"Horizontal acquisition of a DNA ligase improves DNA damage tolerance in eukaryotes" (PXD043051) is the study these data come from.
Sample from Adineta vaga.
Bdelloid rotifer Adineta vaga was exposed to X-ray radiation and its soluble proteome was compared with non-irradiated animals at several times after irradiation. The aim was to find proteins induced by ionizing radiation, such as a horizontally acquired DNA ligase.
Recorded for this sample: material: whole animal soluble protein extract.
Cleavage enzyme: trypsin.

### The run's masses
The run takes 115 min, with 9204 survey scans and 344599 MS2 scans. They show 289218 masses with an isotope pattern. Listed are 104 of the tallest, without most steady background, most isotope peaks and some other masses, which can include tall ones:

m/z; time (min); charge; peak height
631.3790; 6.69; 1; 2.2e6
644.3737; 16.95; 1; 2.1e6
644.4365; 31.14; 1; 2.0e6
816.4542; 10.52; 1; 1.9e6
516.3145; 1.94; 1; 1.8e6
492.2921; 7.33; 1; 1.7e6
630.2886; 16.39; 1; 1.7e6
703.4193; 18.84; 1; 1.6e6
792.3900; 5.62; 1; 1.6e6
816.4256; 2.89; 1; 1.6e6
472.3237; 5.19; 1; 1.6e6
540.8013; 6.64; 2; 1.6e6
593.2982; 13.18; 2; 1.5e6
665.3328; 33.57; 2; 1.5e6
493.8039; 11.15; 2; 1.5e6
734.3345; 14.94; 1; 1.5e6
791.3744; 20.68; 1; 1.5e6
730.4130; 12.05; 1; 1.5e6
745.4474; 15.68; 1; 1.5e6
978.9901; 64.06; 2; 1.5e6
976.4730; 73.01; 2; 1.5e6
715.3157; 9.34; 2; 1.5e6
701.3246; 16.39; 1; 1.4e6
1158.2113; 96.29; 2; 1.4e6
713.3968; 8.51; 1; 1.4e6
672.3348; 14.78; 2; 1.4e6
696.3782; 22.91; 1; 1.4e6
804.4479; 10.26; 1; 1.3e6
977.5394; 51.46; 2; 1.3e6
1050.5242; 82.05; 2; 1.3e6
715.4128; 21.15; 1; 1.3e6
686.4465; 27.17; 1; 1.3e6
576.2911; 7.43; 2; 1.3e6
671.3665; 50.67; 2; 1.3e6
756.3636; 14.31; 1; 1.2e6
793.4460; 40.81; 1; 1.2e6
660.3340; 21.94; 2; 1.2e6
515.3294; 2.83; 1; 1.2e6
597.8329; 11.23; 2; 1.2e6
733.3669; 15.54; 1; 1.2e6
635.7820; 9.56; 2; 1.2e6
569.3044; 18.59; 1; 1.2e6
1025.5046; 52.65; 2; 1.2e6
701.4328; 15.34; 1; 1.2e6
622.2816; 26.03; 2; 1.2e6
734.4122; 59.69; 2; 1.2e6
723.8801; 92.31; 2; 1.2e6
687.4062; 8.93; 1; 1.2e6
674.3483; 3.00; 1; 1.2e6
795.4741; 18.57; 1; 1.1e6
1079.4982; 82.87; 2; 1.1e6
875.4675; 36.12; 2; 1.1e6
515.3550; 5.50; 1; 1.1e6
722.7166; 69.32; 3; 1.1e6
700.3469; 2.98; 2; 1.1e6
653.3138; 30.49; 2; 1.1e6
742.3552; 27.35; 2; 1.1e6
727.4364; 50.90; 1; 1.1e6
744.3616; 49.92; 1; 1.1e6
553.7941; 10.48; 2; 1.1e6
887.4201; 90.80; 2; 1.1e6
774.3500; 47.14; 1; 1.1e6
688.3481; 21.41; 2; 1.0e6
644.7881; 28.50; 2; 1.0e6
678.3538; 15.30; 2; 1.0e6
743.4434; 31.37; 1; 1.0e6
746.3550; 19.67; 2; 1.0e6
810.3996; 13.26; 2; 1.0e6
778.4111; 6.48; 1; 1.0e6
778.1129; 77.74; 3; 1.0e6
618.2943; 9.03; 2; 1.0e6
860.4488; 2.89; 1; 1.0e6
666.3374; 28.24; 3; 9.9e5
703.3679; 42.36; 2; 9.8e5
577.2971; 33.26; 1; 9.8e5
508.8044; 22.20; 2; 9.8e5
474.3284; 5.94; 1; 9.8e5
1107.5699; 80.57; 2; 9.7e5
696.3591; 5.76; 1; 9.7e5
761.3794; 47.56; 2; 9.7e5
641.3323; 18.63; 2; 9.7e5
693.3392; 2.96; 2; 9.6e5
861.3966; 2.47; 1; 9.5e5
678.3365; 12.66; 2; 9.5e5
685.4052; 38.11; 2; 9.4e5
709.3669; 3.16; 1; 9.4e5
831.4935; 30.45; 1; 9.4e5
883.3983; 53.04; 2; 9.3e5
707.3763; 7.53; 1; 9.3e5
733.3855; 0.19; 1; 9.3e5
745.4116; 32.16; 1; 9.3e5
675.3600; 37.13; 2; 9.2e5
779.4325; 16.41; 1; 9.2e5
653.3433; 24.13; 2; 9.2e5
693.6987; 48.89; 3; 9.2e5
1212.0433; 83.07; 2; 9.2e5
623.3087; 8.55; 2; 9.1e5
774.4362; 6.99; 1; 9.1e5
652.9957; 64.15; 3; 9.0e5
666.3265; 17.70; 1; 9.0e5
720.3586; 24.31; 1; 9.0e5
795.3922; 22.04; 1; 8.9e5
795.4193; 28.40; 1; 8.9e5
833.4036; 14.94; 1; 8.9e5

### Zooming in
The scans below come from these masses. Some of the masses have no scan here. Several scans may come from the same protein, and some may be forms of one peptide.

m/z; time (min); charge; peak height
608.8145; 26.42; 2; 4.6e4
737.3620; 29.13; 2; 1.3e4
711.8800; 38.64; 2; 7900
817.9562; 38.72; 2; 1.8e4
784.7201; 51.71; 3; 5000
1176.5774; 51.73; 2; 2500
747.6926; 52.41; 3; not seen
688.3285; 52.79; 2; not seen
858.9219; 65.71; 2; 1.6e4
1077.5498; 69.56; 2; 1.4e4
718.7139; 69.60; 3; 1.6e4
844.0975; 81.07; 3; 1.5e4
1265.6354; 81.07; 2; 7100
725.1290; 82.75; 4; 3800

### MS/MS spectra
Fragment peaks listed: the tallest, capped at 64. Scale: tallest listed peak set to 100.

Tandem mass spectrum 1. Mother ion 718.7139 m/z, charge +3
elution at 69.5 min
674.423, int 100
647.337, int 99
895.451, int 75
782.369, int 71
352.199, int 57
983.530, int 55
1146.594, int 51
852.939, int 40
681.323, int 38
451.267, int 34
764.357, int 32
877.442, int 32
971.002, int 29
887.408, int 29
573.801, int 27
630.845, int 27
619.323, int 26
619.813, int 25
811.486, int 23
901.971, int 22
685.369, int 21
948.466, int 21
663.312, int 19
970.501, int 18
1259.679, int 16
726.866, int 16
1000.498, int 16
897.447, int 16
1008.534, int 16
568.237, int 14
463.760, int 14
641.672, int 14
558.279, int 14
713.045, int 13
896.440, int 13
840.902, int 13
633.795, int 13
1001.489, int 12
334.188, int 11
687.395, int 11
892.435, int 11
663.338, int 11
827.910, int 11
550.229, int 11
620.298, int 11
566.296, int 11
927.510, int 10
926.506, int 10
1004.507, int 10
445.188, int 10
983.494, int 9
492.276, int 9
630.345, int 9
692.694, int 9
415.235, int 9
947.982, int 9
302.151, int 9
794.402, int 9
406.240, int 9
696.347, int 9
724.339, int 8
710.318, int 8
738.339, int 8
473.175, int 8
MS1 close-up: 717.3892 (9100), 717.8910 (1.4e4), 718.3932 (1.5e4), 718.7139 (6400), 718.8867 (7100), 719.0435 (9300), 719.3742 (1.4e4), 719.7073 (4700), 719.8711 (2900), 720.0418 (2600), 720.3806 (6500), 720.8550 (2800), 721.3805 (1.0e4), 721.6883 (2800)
Ion assignments:
ion	m/z
y(6)	674.423
y(7)	811.486
y(7) 2+	406.240
y(8)	926.506
y(8) 2+	463.760
y(9)	983.530
y(9) 2+	492.276
y(10)	1146.594
y(10) 2+	573.801
y(11)	1259.679
y(11) 2+	630.345
y(16) 2+	901.971
y(17) 2+	970.501
y(17) 3+	647.337
b(3)	352.199
b(4)	451.267
b(5)	566.296
b(6)	681.323
b(7)	782.369
b(8)	895.451
b(9)	1008.534
b(17) 2+	947.982
b(18) 2+	1004.507
b(3)-H2O	334.188
b(6)-H2O	663.312
b(7)-H2O	764.357
b(8)-H2O	877.442
p-NH3 3+	713.045
internal-PGF	302.151
internal-PGFL	415.235
internal-YGDH	473.175
y(8) 13C	927.510
y(17) 2+ 13C	971.002
Sequence: TLHVDDTIIYGDHPGFLLK
Chance of being right: 99%

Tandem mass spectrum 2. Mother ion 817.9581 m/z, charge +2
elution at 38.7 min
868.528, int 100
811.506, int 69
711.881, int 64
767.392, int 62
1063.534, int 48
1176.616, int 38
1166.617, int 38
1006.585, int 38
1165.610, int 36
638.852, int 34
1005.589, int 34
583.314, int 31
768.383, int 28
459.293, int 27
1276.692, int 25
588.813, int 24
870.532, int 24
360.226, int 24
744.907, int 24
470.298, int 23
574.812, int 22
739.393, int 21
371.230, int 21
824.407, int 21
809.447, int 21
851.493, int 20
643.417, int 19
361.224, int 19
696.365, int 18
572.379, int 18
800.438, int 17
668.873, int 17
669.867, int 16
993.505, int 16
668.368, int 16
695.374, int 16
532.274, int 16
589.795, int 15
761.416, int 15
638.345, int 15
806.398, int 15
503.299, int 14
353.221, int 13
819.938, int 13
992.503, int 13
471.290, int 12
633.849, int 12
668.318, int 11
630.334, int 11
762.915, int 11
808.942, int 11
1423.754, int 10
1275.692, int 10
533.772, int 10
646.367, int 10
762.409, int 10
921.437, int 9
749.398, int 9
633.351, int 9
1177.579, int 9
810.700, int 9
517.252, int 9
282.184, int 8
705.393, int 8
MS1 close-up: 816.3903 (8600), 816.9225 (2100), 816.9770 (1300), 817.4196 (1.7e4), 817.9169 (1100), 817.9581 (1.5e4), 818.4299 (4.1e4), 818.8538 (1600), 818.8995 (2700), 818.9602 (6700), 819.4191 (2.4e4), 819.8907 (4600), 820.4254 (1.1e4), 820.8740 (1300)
Ion assignments:
ion	m/z
y(3)	360.226
y(4)	459.293
y(5)	572.379
y(6)	643.417
y(8)	811.506
y(9)	868.528
y(10)	1005.589
y(10) 2+	503.299
y(11)	1165.610
y(11) 2+	583.314
y(13) 2+	668.368
y(14) 2+	711.881
y(15) 2+	761.416
b(4)	371.230
b(5)	470.298
b(6)	630.334
b(7)	767.392
b(8)	824.407
b(10)	992.503
b(11)	1063.534
b(11) 2+	532.274
b(12)	1176.616
b(12) 2+	588.813
b(13)	1275.692
b(13) 2+	638.345
b(14) 2+	695.374
b(15) 2+	744.907
y(9)-NH3	851.493
b(3)-H2O	282.184
b(4)-H2O	353.221
b(8)-H2O	806.398
a(7)	739.393
p-H2O 2+	808.942
p-NH3 2+	809.447
y(13) 2+ 13C	668.873
b(10) 13C	993.505
y(10) 13C	1006.585
y(11) 13C	1166.617
Sequence: IVSAVC[Carbamidomethyl]HGPAALVNVK
Chance of being right: 99%

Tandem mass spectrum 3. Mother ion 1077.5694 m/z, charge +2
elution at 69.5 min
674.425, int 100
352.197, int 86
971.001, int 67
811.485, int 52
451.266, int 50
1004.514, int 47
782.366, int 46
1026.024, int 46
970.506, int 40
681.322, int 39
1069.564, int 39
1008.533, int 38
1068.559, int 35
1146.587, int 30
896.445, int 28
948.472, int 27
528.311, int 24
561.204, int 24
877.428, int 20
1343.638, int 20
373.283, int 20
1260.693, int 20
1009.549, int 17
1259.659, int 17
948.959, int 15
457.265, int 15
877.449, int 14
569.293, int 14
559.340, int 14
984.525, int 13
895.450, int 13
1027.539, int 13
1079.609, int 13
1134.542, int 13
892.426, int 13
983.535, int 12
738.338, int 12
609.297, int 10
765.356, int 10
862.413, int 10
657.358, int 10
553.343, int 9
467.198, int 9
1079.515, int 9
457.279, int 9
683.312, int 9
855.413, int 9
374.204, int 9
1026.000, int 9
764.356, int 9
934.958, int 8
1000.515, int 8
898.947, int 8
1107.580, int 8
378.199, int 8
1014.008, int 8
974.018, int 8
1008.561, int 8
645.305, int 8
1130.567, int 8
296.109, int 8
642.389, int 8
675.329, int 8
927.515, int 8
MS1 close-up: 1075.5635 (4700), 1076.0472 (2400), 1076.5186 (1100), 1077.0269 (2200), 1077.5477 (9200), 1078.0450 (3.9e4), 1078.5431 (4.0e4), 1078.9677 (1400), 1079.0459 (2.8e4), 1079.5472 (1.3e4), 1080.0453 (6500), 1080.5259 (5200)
Same neutral mass as scan 1, in a different charge state and at about the same time. Shared peaks include that scan's b(9), b(18) 2+, y(6), y(7), y(9), y(10), y(11) and y(17) 2+.
Ion assignments:
ion	m/z
y(3)	373.283
y(6)	674.425
y(7)	811.485
y(9)	983.535
y(10)	1146.587
y(11)	1259.659
y(17) 2+	970.506
b(3)	352.197
b(4)	451.266
b(6)	681.322
b(7)	782.366
b(8)	895.450
b(9)	1008.533
b(12)	1343.638
b(18) 2+	1004.514
b(7)-H2O	764.356
b(8)-H2O	877.449
p-H2O 2+	1068.559
y(17) 2+ 13C	971.001
Sequence: TLHVDDTIIYGDHPGFLLK
Chance of being right: 99%

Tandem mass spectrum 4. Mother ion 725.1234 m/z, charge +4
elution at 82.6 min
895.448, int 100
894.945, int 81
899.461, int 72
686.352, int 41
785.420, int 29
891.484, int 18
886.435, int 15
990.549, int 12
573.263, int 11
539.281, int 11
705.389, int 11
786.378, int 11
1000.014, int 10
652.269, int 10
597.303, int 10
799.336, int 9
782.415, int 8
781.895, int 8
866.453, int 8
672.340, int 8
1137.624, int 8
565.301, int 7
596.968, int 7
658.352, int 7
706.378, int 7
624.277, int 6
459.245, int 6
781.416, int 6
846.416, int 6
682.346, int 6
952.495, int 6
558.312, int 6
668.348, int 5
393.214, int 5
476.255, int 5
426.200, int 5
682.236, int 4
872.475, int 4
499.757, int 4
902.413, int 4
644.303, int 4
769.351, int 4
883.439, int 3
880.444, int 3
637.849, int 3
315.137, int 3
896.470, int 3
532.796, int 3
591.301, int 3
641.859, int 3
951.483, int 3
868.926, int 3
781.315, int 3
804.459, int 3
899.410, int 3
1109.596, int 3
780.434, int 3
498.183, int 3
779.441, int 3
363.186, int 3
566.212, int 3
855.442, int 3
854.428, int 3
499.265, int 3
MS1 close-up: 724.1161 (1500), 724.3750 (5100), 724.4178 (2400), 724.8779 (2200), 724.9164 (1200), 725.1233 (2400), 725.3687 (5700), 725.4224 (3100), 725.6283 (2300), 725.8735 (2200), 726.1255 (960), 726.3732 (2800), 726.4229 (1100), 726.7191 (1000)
Ion assignments:
ion	m/z
y(3)	459.245
y(4)	558.312
y(5)	705.389
y(6)	804.459
y(7)	891.484
y(8)	990.549
y(9)	1137.624
y(10) 2+	637.849
y(13) 2+	781.895
y(14) 2+	846.416
y(15) 2+	894.945
y(15) 3+	596.968
y(16) 2+	951.483
y(17) 2+	1000.014
b(6)	539.281
b(7)	686.352
b(8)	785.420
b(9)	899.461
b(11)	1109.596
y(15)-NH3 2+	886.435
b(7)-H2O	668.348
a(7)	658.352
internal-PAGAE	426.200
internal-PAGAEF	573.263
internal-PESSNH	652.269
y(15) 3+ 13C	597.303
y(15) 2+ 13C	895.448
Sequence: IPAGAEFVNPLPESSNHFVSVFVFHR
Chance of being right: 98%

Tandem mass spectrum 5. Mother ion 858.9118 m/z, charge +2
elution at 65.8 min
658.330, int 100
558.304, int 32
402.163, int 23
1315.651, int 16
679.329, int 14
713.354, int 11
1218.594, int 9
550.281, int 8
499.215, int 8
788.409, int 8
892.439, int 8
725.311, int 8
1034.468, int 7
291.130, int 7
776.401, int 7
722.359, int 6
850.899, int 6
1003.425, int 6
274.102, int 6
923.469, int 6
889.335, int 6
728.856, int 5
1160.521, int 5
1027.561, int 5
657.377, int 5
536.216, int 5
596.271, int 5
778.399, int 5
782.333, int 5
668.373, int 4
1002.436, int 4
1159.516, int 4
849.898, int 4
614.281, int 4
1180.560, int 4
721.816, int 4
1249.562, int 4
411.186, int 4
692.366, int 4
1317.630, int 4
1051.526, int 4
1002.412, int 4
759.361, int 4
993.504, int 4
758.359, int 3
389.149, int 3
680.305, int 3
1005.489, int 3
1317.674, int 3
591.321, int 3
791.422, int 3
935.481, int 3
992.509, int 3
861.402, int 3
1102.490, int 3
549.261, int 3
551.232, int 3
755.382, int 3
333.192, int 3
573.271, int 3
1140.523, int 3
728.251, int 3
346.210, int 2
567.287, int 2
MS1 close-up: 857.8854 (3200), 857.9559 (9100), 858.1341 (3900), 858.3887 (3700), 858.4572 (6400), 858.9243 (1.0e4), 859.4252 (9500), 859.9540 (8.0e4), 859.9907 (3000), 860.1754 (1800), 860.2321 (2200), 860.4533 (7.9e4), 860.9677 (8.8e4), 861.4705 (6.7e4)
Ion assignments:
ion	m/z
y(2)	333.192
y(5)	558.304
y(6)	657.377
y(7)	788.409
y(8)	935.481
y(9)	992.509
y(11)	1218.594
y(12)	1315.651
y(12) 2+	658.330
y(13) 2+	722.359
b(3)	274.102
b(4)	402.163
b(5)	499.215
b(6)	596.271
b(7)	725.311
b(8)	782.333
b(11)	1159.516
y(13)-H2O 2+	713.354
p-H2O 2+	849.898
b(11) 13C	1160.521
Sequence: SGEQPPEGFMVPAGWK
Chance of being right: 99%

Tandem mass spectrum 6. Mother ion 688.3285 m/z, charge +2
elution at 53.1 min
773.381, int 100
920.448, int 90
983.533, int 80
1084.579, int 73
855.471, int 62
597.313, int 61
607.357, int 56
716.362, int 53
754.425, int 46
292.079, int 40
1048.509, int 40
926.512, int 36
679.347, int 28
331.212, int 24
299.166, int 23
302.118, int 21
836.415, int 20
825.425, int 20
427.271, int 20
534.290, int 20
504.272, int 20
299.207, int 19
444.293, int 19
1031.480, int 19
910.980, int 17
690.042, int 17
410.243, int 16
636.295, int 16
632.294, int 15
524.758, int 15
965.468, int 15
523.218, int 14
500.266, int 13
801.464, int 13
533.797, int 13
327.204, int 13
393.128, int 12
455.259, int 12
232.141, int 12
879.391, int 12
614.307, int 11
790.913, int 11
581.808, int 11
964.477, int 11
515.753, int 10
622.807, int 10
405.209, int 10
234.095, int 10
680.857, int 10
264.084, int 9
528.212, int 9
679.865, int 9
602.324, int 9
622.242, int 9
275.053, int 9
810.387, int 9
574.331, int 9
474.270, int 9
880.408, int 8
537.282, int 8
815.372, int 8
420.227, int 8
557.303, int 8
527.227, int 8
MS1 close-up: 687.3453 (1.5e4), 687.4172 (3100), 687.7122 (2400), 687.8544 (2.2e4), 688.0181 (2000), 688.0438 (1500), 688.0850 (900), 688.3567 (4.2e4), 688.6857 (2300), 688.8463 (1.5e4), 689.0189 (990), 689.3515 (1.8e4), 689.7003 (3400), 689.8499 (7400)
Ion assignments:
ion	m/z
y(2)	232.141
y(3)	331.212
y(4)	444.293
y(5)	607.357
y(6)	754.425
y(7)	855.471
y(8)	926.512
y(9)	983.533
y(10)	1084.579
y(11) 2+	622.807
b(2)	292.079
b(3)	393.128
y(4)-NH3	427.271
a(2)	264.084
Sequence: MC[Carbamidomethyl]TGATFYIVGR
Chance of being right: 99%
Apparently also in the isolation window: GVGLQFGPDVTER, charge 2, m/z 687.85; its peaks: b(4) 327.204, y(3) 405.209, b(5) 455.259, y(6) 716.362, y(7) 773.381, y(8) 920.448, y(9) 1048.509

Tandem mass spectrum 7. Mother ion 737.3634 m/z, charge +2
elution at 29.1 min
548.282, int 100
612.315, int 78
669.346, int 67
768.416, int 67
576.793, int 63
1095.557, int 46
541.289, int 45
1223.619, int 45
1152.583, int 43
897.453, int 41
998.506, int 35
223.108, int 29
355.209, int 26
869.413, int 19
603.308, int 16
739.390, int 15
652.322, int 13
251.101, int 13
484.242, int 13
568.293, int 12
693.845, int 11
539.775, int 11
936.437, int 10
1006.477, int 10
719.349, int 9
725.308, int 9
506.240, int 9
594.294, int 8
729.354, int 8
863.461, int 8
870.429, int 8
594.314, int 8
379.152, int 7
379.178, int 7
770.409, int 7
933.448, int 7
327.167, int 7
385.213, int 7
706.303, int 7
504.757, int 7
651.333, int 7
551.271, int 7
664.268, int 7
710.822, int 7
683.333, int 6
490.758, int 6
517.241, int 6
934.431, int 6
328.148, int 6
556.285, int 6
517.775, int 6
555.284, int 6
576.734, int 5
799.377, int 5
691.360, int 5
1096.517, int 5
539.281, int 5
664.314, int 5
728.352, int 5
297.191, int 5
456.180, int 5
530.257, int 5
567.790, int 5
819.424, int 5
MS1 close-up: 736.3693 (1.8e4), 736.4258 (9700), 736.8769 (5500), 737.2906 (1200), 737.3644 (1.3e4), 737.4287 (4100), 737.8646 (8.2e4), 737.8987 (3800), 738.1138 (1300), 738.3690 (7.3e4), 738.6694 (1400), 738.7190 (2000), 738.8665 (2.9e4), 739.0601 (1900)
Ion assignments:
ion	m/z
y(3)	355.209
y(4)	541.289
y(5)	669.346
y(6)	768.416
y(7)	897.453
y(8)	998.506
y(9)	1095.557
y(9) 2+	548.282
y(10)	1152.583
y(10) 2+	576.793
y(11)	1223.619
y(11) 2+	612.315
y(12) 2+	693.845
b(2)	251.101
b(7)	706.303
b(12) 2+	664.314
y(5)-NH3	652.322
y(8)-H2O 2+	490.758
y(9)-H2O 2+	539.281
y(9)-NH3 2+	539.775
y(10)-H2O 2+	567.790
y(11)-H2O 2+	603.308
a(2)	223.108
p-H2O 2+	728.352
internal-AGPT	327.167
internal-PTE	328.148
internal-VQWH	551.271
Sequence: SYAGPTEVQWHAK
Chance of being right: 99%

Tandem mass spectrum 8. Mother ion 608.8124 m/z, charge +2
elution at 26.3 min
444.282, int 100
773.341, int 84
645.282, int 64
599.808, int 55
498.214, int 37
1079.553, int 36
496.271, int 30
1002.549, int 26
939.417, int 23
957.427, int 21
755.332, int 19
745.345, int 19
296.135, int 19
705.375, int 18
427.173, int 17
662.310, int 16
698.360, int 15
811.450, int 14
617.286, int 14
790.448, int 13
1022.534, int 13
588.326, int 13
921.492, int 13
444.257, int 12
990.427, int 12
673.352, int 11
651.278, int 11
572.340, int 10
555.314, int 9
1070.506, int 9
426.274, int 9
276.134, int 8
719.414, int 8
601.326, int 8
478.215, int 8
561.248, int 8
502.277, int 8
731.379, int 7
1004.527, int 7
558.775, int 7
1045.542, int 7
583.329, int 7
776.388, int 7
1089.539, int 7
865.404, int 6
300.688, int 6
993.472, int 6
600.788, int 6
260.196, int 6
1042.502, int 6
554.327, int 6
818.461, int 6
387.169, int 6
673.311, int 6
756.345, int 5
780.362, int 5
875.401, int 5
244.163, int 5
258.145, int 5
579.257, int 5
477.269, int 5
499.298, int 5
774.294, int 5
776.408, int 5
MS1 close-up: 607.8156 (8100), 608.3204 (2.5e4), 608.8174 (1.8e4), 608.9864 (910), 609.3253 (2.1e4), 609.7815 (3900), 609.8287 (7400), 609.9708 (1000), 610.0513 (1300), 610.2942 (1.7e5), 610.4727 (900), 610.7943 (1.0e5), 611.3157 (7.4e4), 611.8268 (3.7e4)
Ion assignments:
ion	m/z
y(2)	260.196
y(4)	444.282
y(5)	572.340
y(6)	719.414
y(7)	790.448
y(8)	921.492
y(9)	1022.534
y(10)	1079.553
b(3)	296.135
b(4)	427.173
b(5)	498.214
b(6)	645.282
b(7)	773.341
b(7) 2+	387.169
b(9)	957.427
b(10)	1070.506
y(4)-H2O	426.274
y(5)-H2O	554.327
y(5)-NH3	555.314
y(9)-H2O	1004.527
b(7)-H2O	755.332
b(9)-H2O	939.417
a(6)	617.286
a(7)	745.345
p-H2O 2+	599.808
internal-FQ	276.134
internal-MAFQ	478.215
Sequence: HGTMAFQPSIK
Chance of being right: 99%

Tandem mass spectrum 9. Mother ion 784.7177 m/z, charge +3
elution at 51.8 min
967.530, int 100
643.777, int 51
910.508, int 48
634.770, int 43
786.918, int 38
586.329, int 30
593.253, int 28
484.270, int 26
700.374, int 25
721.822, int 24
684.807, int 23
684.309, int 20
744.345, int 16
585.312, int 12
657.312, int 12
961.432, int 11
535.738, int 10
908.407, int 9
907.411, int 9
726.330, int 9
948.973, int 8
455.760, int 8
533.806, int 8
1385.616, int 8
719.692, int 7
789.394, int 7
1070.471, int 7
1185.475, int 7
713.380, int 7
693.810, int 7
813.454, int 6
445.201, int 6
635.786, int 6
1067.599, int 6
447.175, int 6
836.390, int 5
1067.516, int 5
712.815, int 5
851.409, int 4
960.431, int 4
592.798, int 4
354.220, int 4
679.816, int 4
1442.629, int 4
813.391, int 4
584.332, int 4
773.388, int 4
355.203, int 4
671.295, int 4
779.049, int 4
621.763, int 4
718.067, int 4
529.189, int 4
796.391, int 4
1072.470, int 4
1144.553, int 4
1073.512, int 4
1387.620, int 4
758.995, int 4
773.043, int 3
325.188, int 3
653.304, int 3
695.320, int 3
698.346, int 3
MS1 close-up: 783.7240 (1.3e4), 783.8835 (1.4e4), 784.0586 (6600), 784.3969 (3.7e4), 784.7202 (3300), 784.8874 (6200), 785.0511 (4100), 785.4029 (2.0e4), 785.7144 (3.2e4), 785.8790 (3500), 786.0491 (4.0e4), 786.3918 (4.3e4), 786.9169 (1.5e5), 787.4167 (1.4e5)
Ion assignments:
ion	m/z
y(5)	586.329
y(6)	700.374
y(7)	813.454
y(8)	910.508
y(8) 2+	455.760
y(9)	967.530
y(9) 2+	484.270
y(10) 2+	533.806
y(11) 2+	584.332
b(4)	447.175
b(6)	657.312
b(7)	744.345
b(8)	907.411
b(9)	1070.471
b(9) 2+	535.738
b(10) 2+	593.253
b(11) 2+	643.777
b(12)	1385.616
b(13)	1442.629
b(13) 2+	721.822
y(14)-NH3 2+	796.391
b(7)-H2O	726.330
b(8)-H2O 2+	445.201
b(11)-H2O 2+	634.770
b(12)-H2O 2+	684.309
b(13)-H2O 2+	712.815
p-NH3 3+	779.049
internal-PIN	325.188
b(12)-H2O 2+ 13C	684.807
b(8) 13C	908.407
Sequence: HHGDPLSYYDTVGPINPNVTR
Chance of being right: 99%
Apparently also in the isolation window: AIAAVENPADVC[Carbamidomethyl]AISC[Carbamidomethyl]QPQGQR, charge 3, m/z 785.71; its peaks: y(5) 585.312, y(8) 960.431, y(9) 1073.512, y(10) 1144.553

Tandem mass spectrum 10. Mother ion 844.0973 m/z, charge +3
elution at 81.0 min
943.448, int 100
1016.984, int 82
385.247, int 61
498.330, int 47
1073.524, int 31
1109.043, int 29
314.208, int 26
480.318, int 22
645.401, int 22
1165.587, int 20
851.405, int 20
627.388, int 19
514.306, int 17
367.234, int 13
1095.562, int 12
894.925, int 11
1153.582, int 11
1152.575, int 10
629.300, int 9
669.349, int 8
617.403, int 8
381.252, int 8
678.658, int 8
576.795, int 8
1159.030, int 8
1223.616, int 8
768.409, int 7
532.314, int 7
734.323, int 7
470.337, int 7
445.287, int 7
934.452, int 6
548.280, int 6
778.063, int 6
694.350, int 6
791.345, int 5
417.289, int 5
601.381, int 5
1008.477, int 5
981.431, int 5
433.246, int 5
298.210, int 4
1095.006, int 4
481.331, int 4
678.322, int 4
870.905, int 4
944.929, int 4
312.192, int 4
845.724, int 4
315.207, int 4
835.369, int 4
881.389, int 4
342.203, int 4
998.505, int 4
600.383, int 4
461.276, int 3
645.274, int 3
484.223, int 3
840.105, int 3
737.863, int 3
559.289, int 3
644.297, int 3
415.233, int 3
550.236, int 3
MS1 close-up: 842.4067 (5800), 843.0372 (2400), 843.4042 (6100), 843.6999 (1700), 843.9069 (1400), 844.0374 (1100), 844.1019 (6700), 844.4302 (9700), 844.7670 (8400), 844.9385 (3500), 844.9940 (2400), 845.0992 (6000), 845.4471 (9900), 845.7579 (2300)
Compared with scan 7, this peptide measures about 1056.56 Da heavier. Recurring here: that scan's y(5), y(6), y(8), y(9), y(9) 2+, y(10), y(10) 2+ and y(11).
Ion assignments:
ion	m/z
y(5)	669.349
y(6)	768.409
y(8)	998.505
y(9)	1095.562
y(9) 2+	548.280
y(10)	1152.575
y(10) 2+	576.795
y(11)	1223.616
y(15) 2+	851.405
y(16) 2+	894.925
y(17) 2+	943.448
y(18) 2+	1016.984
y(19) 2+	1073.524
y(20) 2+	1109.043
y(21) 2+	1165.587
b(3)	314.208
b(4)	385.247
b(5)	498.330
b(6)	645.401
y(17)-H2O 2+	934.452
y(18)-NH3 2+	1008.477
b(4)-H2O	367.234
b(5)-H2O	480.318
b(6)-H2O	627.388
a(5)	470.337
a(6)	617.403
internal-PMSYA	550.236
y(10) 13C	1153.582
Sequence: TVLAIFPSPMSYAGPTEVQWHAK
Chance of being right: 99%

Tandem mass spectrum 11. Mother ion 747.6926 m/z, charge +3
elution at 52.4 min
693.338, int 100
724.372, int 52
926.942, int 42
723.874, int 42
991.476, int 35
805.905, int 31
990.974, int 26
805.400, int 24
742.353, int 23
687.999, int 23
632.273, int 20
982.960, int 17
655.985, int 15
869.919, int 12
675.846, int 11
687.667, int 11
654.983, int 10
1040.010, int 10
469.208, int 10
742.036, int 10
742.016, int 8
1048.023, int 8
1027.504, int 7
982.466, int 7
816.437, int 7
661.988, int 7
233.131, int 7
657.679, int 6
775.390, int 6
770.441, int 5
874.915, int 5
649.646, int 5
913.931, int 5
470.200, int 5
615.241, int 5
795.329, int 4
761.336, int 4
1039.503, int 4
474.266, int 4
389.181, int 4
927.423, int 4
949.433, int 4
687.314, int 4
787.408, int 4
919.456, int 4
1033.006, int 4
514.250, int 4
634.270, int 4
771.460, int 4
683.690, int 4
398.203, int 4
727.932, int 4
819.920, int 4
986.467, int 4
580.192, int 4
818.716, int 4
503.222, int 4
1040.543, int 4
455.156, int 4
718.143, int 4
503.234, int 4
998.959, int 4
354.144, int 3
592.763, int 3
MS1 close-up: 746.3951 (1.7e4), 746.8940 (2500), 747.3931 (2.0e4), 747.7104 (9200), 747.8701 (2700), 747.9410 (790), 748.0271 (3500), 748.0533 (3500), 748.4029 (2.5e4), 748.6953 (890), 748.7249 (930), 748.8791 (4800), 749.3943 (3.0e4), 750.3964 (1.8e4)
Ion assignments: no assignments
Sequence: not identified

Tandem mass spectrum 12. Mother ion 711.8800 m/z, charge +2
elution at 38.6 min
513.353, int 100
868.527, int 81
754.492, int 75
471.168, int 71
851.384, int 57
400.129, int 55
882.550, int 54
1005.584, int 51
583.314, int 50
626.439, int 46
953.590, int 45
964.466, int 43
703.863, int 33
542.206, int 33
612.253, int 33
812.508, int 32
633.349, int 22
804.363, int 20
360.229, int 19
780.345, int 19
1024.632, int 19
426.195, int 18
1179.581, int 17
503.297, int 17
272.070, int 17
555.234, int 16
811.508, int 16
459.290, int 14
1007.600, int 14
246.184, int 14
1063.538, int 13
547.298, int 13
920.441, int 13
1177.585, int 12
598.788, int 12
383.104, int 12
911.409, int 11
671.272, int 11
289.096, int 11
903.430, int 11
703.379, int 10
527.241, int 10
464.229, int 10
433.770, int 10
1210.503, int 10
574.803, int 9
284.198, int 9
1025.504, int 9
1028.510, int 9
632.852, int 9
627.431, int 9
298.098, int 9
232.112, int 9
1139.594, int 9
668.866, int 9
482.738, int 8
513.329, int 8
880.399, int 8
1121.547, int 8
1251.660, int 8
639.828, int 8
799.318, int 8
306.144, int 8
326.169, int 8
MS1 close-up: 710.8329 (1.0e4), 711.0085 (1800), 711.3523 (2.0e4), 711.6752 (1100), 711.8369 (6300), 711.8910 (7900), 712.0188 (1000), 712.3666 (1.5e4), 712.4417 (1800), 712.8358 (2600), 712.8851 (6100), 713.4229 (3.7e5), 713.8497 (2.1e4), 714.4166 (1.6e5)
Relative to scan 2, this peptide measures about 212.16 Da lighter. Recurring here: that scan's y(3), y(4), y(8), y(9), y(10), y(10) 2+ and y(11) 2+. Shifted by that mass, divided by the ion's charge: scan 2's b(7) to 555.234 (b(5) here), b(8) to 612.253 (b(6) here), b(10) to 780.345 (b(8) here), b(11) to 851.384 (b(9) here), b(11) 2+ to 426.195 (b(9) 2+ here).
Ion assignments:
ion	m/z
y(2)	246.184
y(3)	360.229
y(4)	459.290
y(8)	811.508
y(9)	868.527
y(10)	1005.584
y(10) 2+	503.297
y(11) 2+	583.314
y(12) 2+	632.852
b(5)	555.234
b(6)	612.253
b(8)	780.345
b(9)	851.384
b(9) 2+	426.195
b(10)	964.466
b(10) 2+	482.738
b(11)	1063.538
b(12)	1177.585
y(11)-NH3 2+	574.803
a(5)	527.241
p-NH3 2+	703.379
internal-ALV	284.198
Sequence: SAVC[Carbamidomethyl]HGPAALVNVK
Chance of being right: 99%

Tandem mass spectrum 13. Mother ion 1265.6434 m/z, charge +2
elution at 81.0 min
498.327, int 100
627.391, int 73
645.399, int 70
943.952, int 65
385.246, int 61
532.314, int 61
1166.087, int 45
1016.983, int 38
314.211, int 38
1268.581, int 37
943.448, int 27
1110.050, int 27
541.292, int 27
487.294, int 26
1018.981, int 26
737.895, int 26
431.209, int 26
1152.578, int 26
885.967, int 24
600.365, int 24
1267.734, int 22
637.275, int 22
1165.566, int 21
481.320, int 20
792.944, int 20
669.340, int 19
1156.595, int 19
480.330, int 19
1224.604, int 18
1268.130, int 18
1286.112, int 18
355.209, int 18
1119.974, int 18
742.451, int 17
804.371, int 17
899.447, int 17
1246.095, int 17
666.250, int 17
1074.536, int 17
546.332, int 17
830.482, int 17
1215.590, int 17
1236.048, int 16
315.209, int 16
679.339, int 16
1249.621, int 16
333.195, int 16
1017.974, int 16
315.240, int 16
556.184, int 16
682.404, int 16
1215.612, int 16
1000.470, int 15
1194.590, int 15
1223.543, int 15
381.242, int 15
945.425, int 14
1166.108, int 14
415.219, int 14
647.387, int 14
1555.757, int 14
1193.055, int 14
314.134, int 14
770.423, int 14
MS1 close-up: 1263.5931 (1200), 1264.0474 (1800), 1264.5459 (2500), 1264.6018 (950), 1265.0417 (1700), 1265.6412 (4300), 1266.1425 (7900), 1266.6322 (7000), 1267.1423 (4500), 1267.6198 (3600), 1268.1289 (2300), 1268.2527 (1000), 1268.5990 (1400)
The same neutral mass as scan 10, in a different charge state and at about the same time. The peaks in common include that scan's b(3), b(4), b(5), b(6), y(5), y(10), y(17) 2+ and y(18) 2+.
Ion assignments:
ion	m/z
y(3)	355.209
y(4)	541.292
y(5)	669.340
y(10)	1152.578
y(17) 2+	943.448
y(18) 2+	1016.983
b(3)	314.211
b(4)	385.246
b(5)	498.327
b(6)	645.399
b(7)	742.451
y(21)-H2O 2+	1156.595
b(6)-H2O	627.391
Sequence: TVLAIFPSPMSYAGPTEVQWHAK
Chance of being right: 90%

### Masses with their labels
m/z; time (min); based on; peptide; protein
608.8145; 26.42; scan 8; HGTMAFQPSIK; Metallo-beta-lactamase domain-containing protein (A0A819A7J9)
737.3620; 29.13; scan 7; SYAGPTEVQWHAK; Uncharacterized protein (A0A815DJB3)
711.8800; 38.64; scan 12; SAVC[Carbamidomethyl]HGPAALVNVK; DJ-1/PfpI domain-containing protein (A0A819GJA0)
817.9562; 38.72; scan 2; IVSAVC[Carbamidomethyl]HGPAALVNVK; DJ-1/PfpI domain-containing protein (A0A819GJA0)
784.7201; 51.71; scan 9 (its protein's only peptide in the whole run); HHGDPLSYYDTVGPINPNVTR; Uncharacterized protein (A0A816F1K6) (rests on one peptide)
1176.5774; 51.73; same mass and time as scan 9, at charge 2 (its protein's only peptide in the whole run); HHGDPLSYYDTVGPINPNVTR; Uncharacterized protein (A0A816F1K6) (rests on one peptide)
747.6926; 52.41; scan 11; unlabelled; -
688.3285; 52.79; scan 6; MC[Carbamidomethyl]TGATFYIVGR; Uncharacterized protein (A0A815DJB3)
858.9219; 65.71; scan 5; SGEQPPEGFMVPAGWK; Uncharacterized protein (A0A815DJB3)
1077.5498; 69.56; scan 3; TLHVDDTIIYGDHPGFLLK; Metallo-beta-lactamase domain-containing protein (A0A819A7J9)
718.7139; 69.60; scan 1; TLHVDDTIIYGDHPGFLLK; Metallo-beta-lactamase domain-containing protein (A0A819A7J9)
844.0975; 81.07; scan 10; TVLAIFPSPMSYAGPTEVQWHAK; Uncharacterized protein (A0A815DJB3)
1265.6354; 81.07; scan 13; TVLAIFPSPMSYAGPTEVQWHAK; Uncharacterized protein (A0A815DJB3)
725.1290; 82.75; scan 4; IPAGAEFVNPLPESSNHFVSVFVFHR; Metallo-beta-lactamase domain-containing protein (A0A819A7J9)

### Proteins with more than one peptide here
- Scans 1, 3, 4 and 8: 3 peptides of Metallo-beta-lactamase domain-containing protein (JYZ213_LOCUS13645, A0A819A7J9, Adineta steineri). These scans cover residues 141-166, 170-188 and 194-204 of its 293 residues.
- Scans 2 and 12: 2 peptides of DJ-1/PfpI domain-containing protein (IZO911_LOCUS4727, A0A819GJA0, Adineta steineri). These scans cover residues 129-144 of its 229 residues.
- Scans 5, 6, 7, 10 and 13: 4 peptides of Uncharacterized protein (XAT740_LOCUS28898, A0A815DJB3, Adineta ricciae). These scans cover residues 623-645, 648-659 and 735-750 of its 763 residues.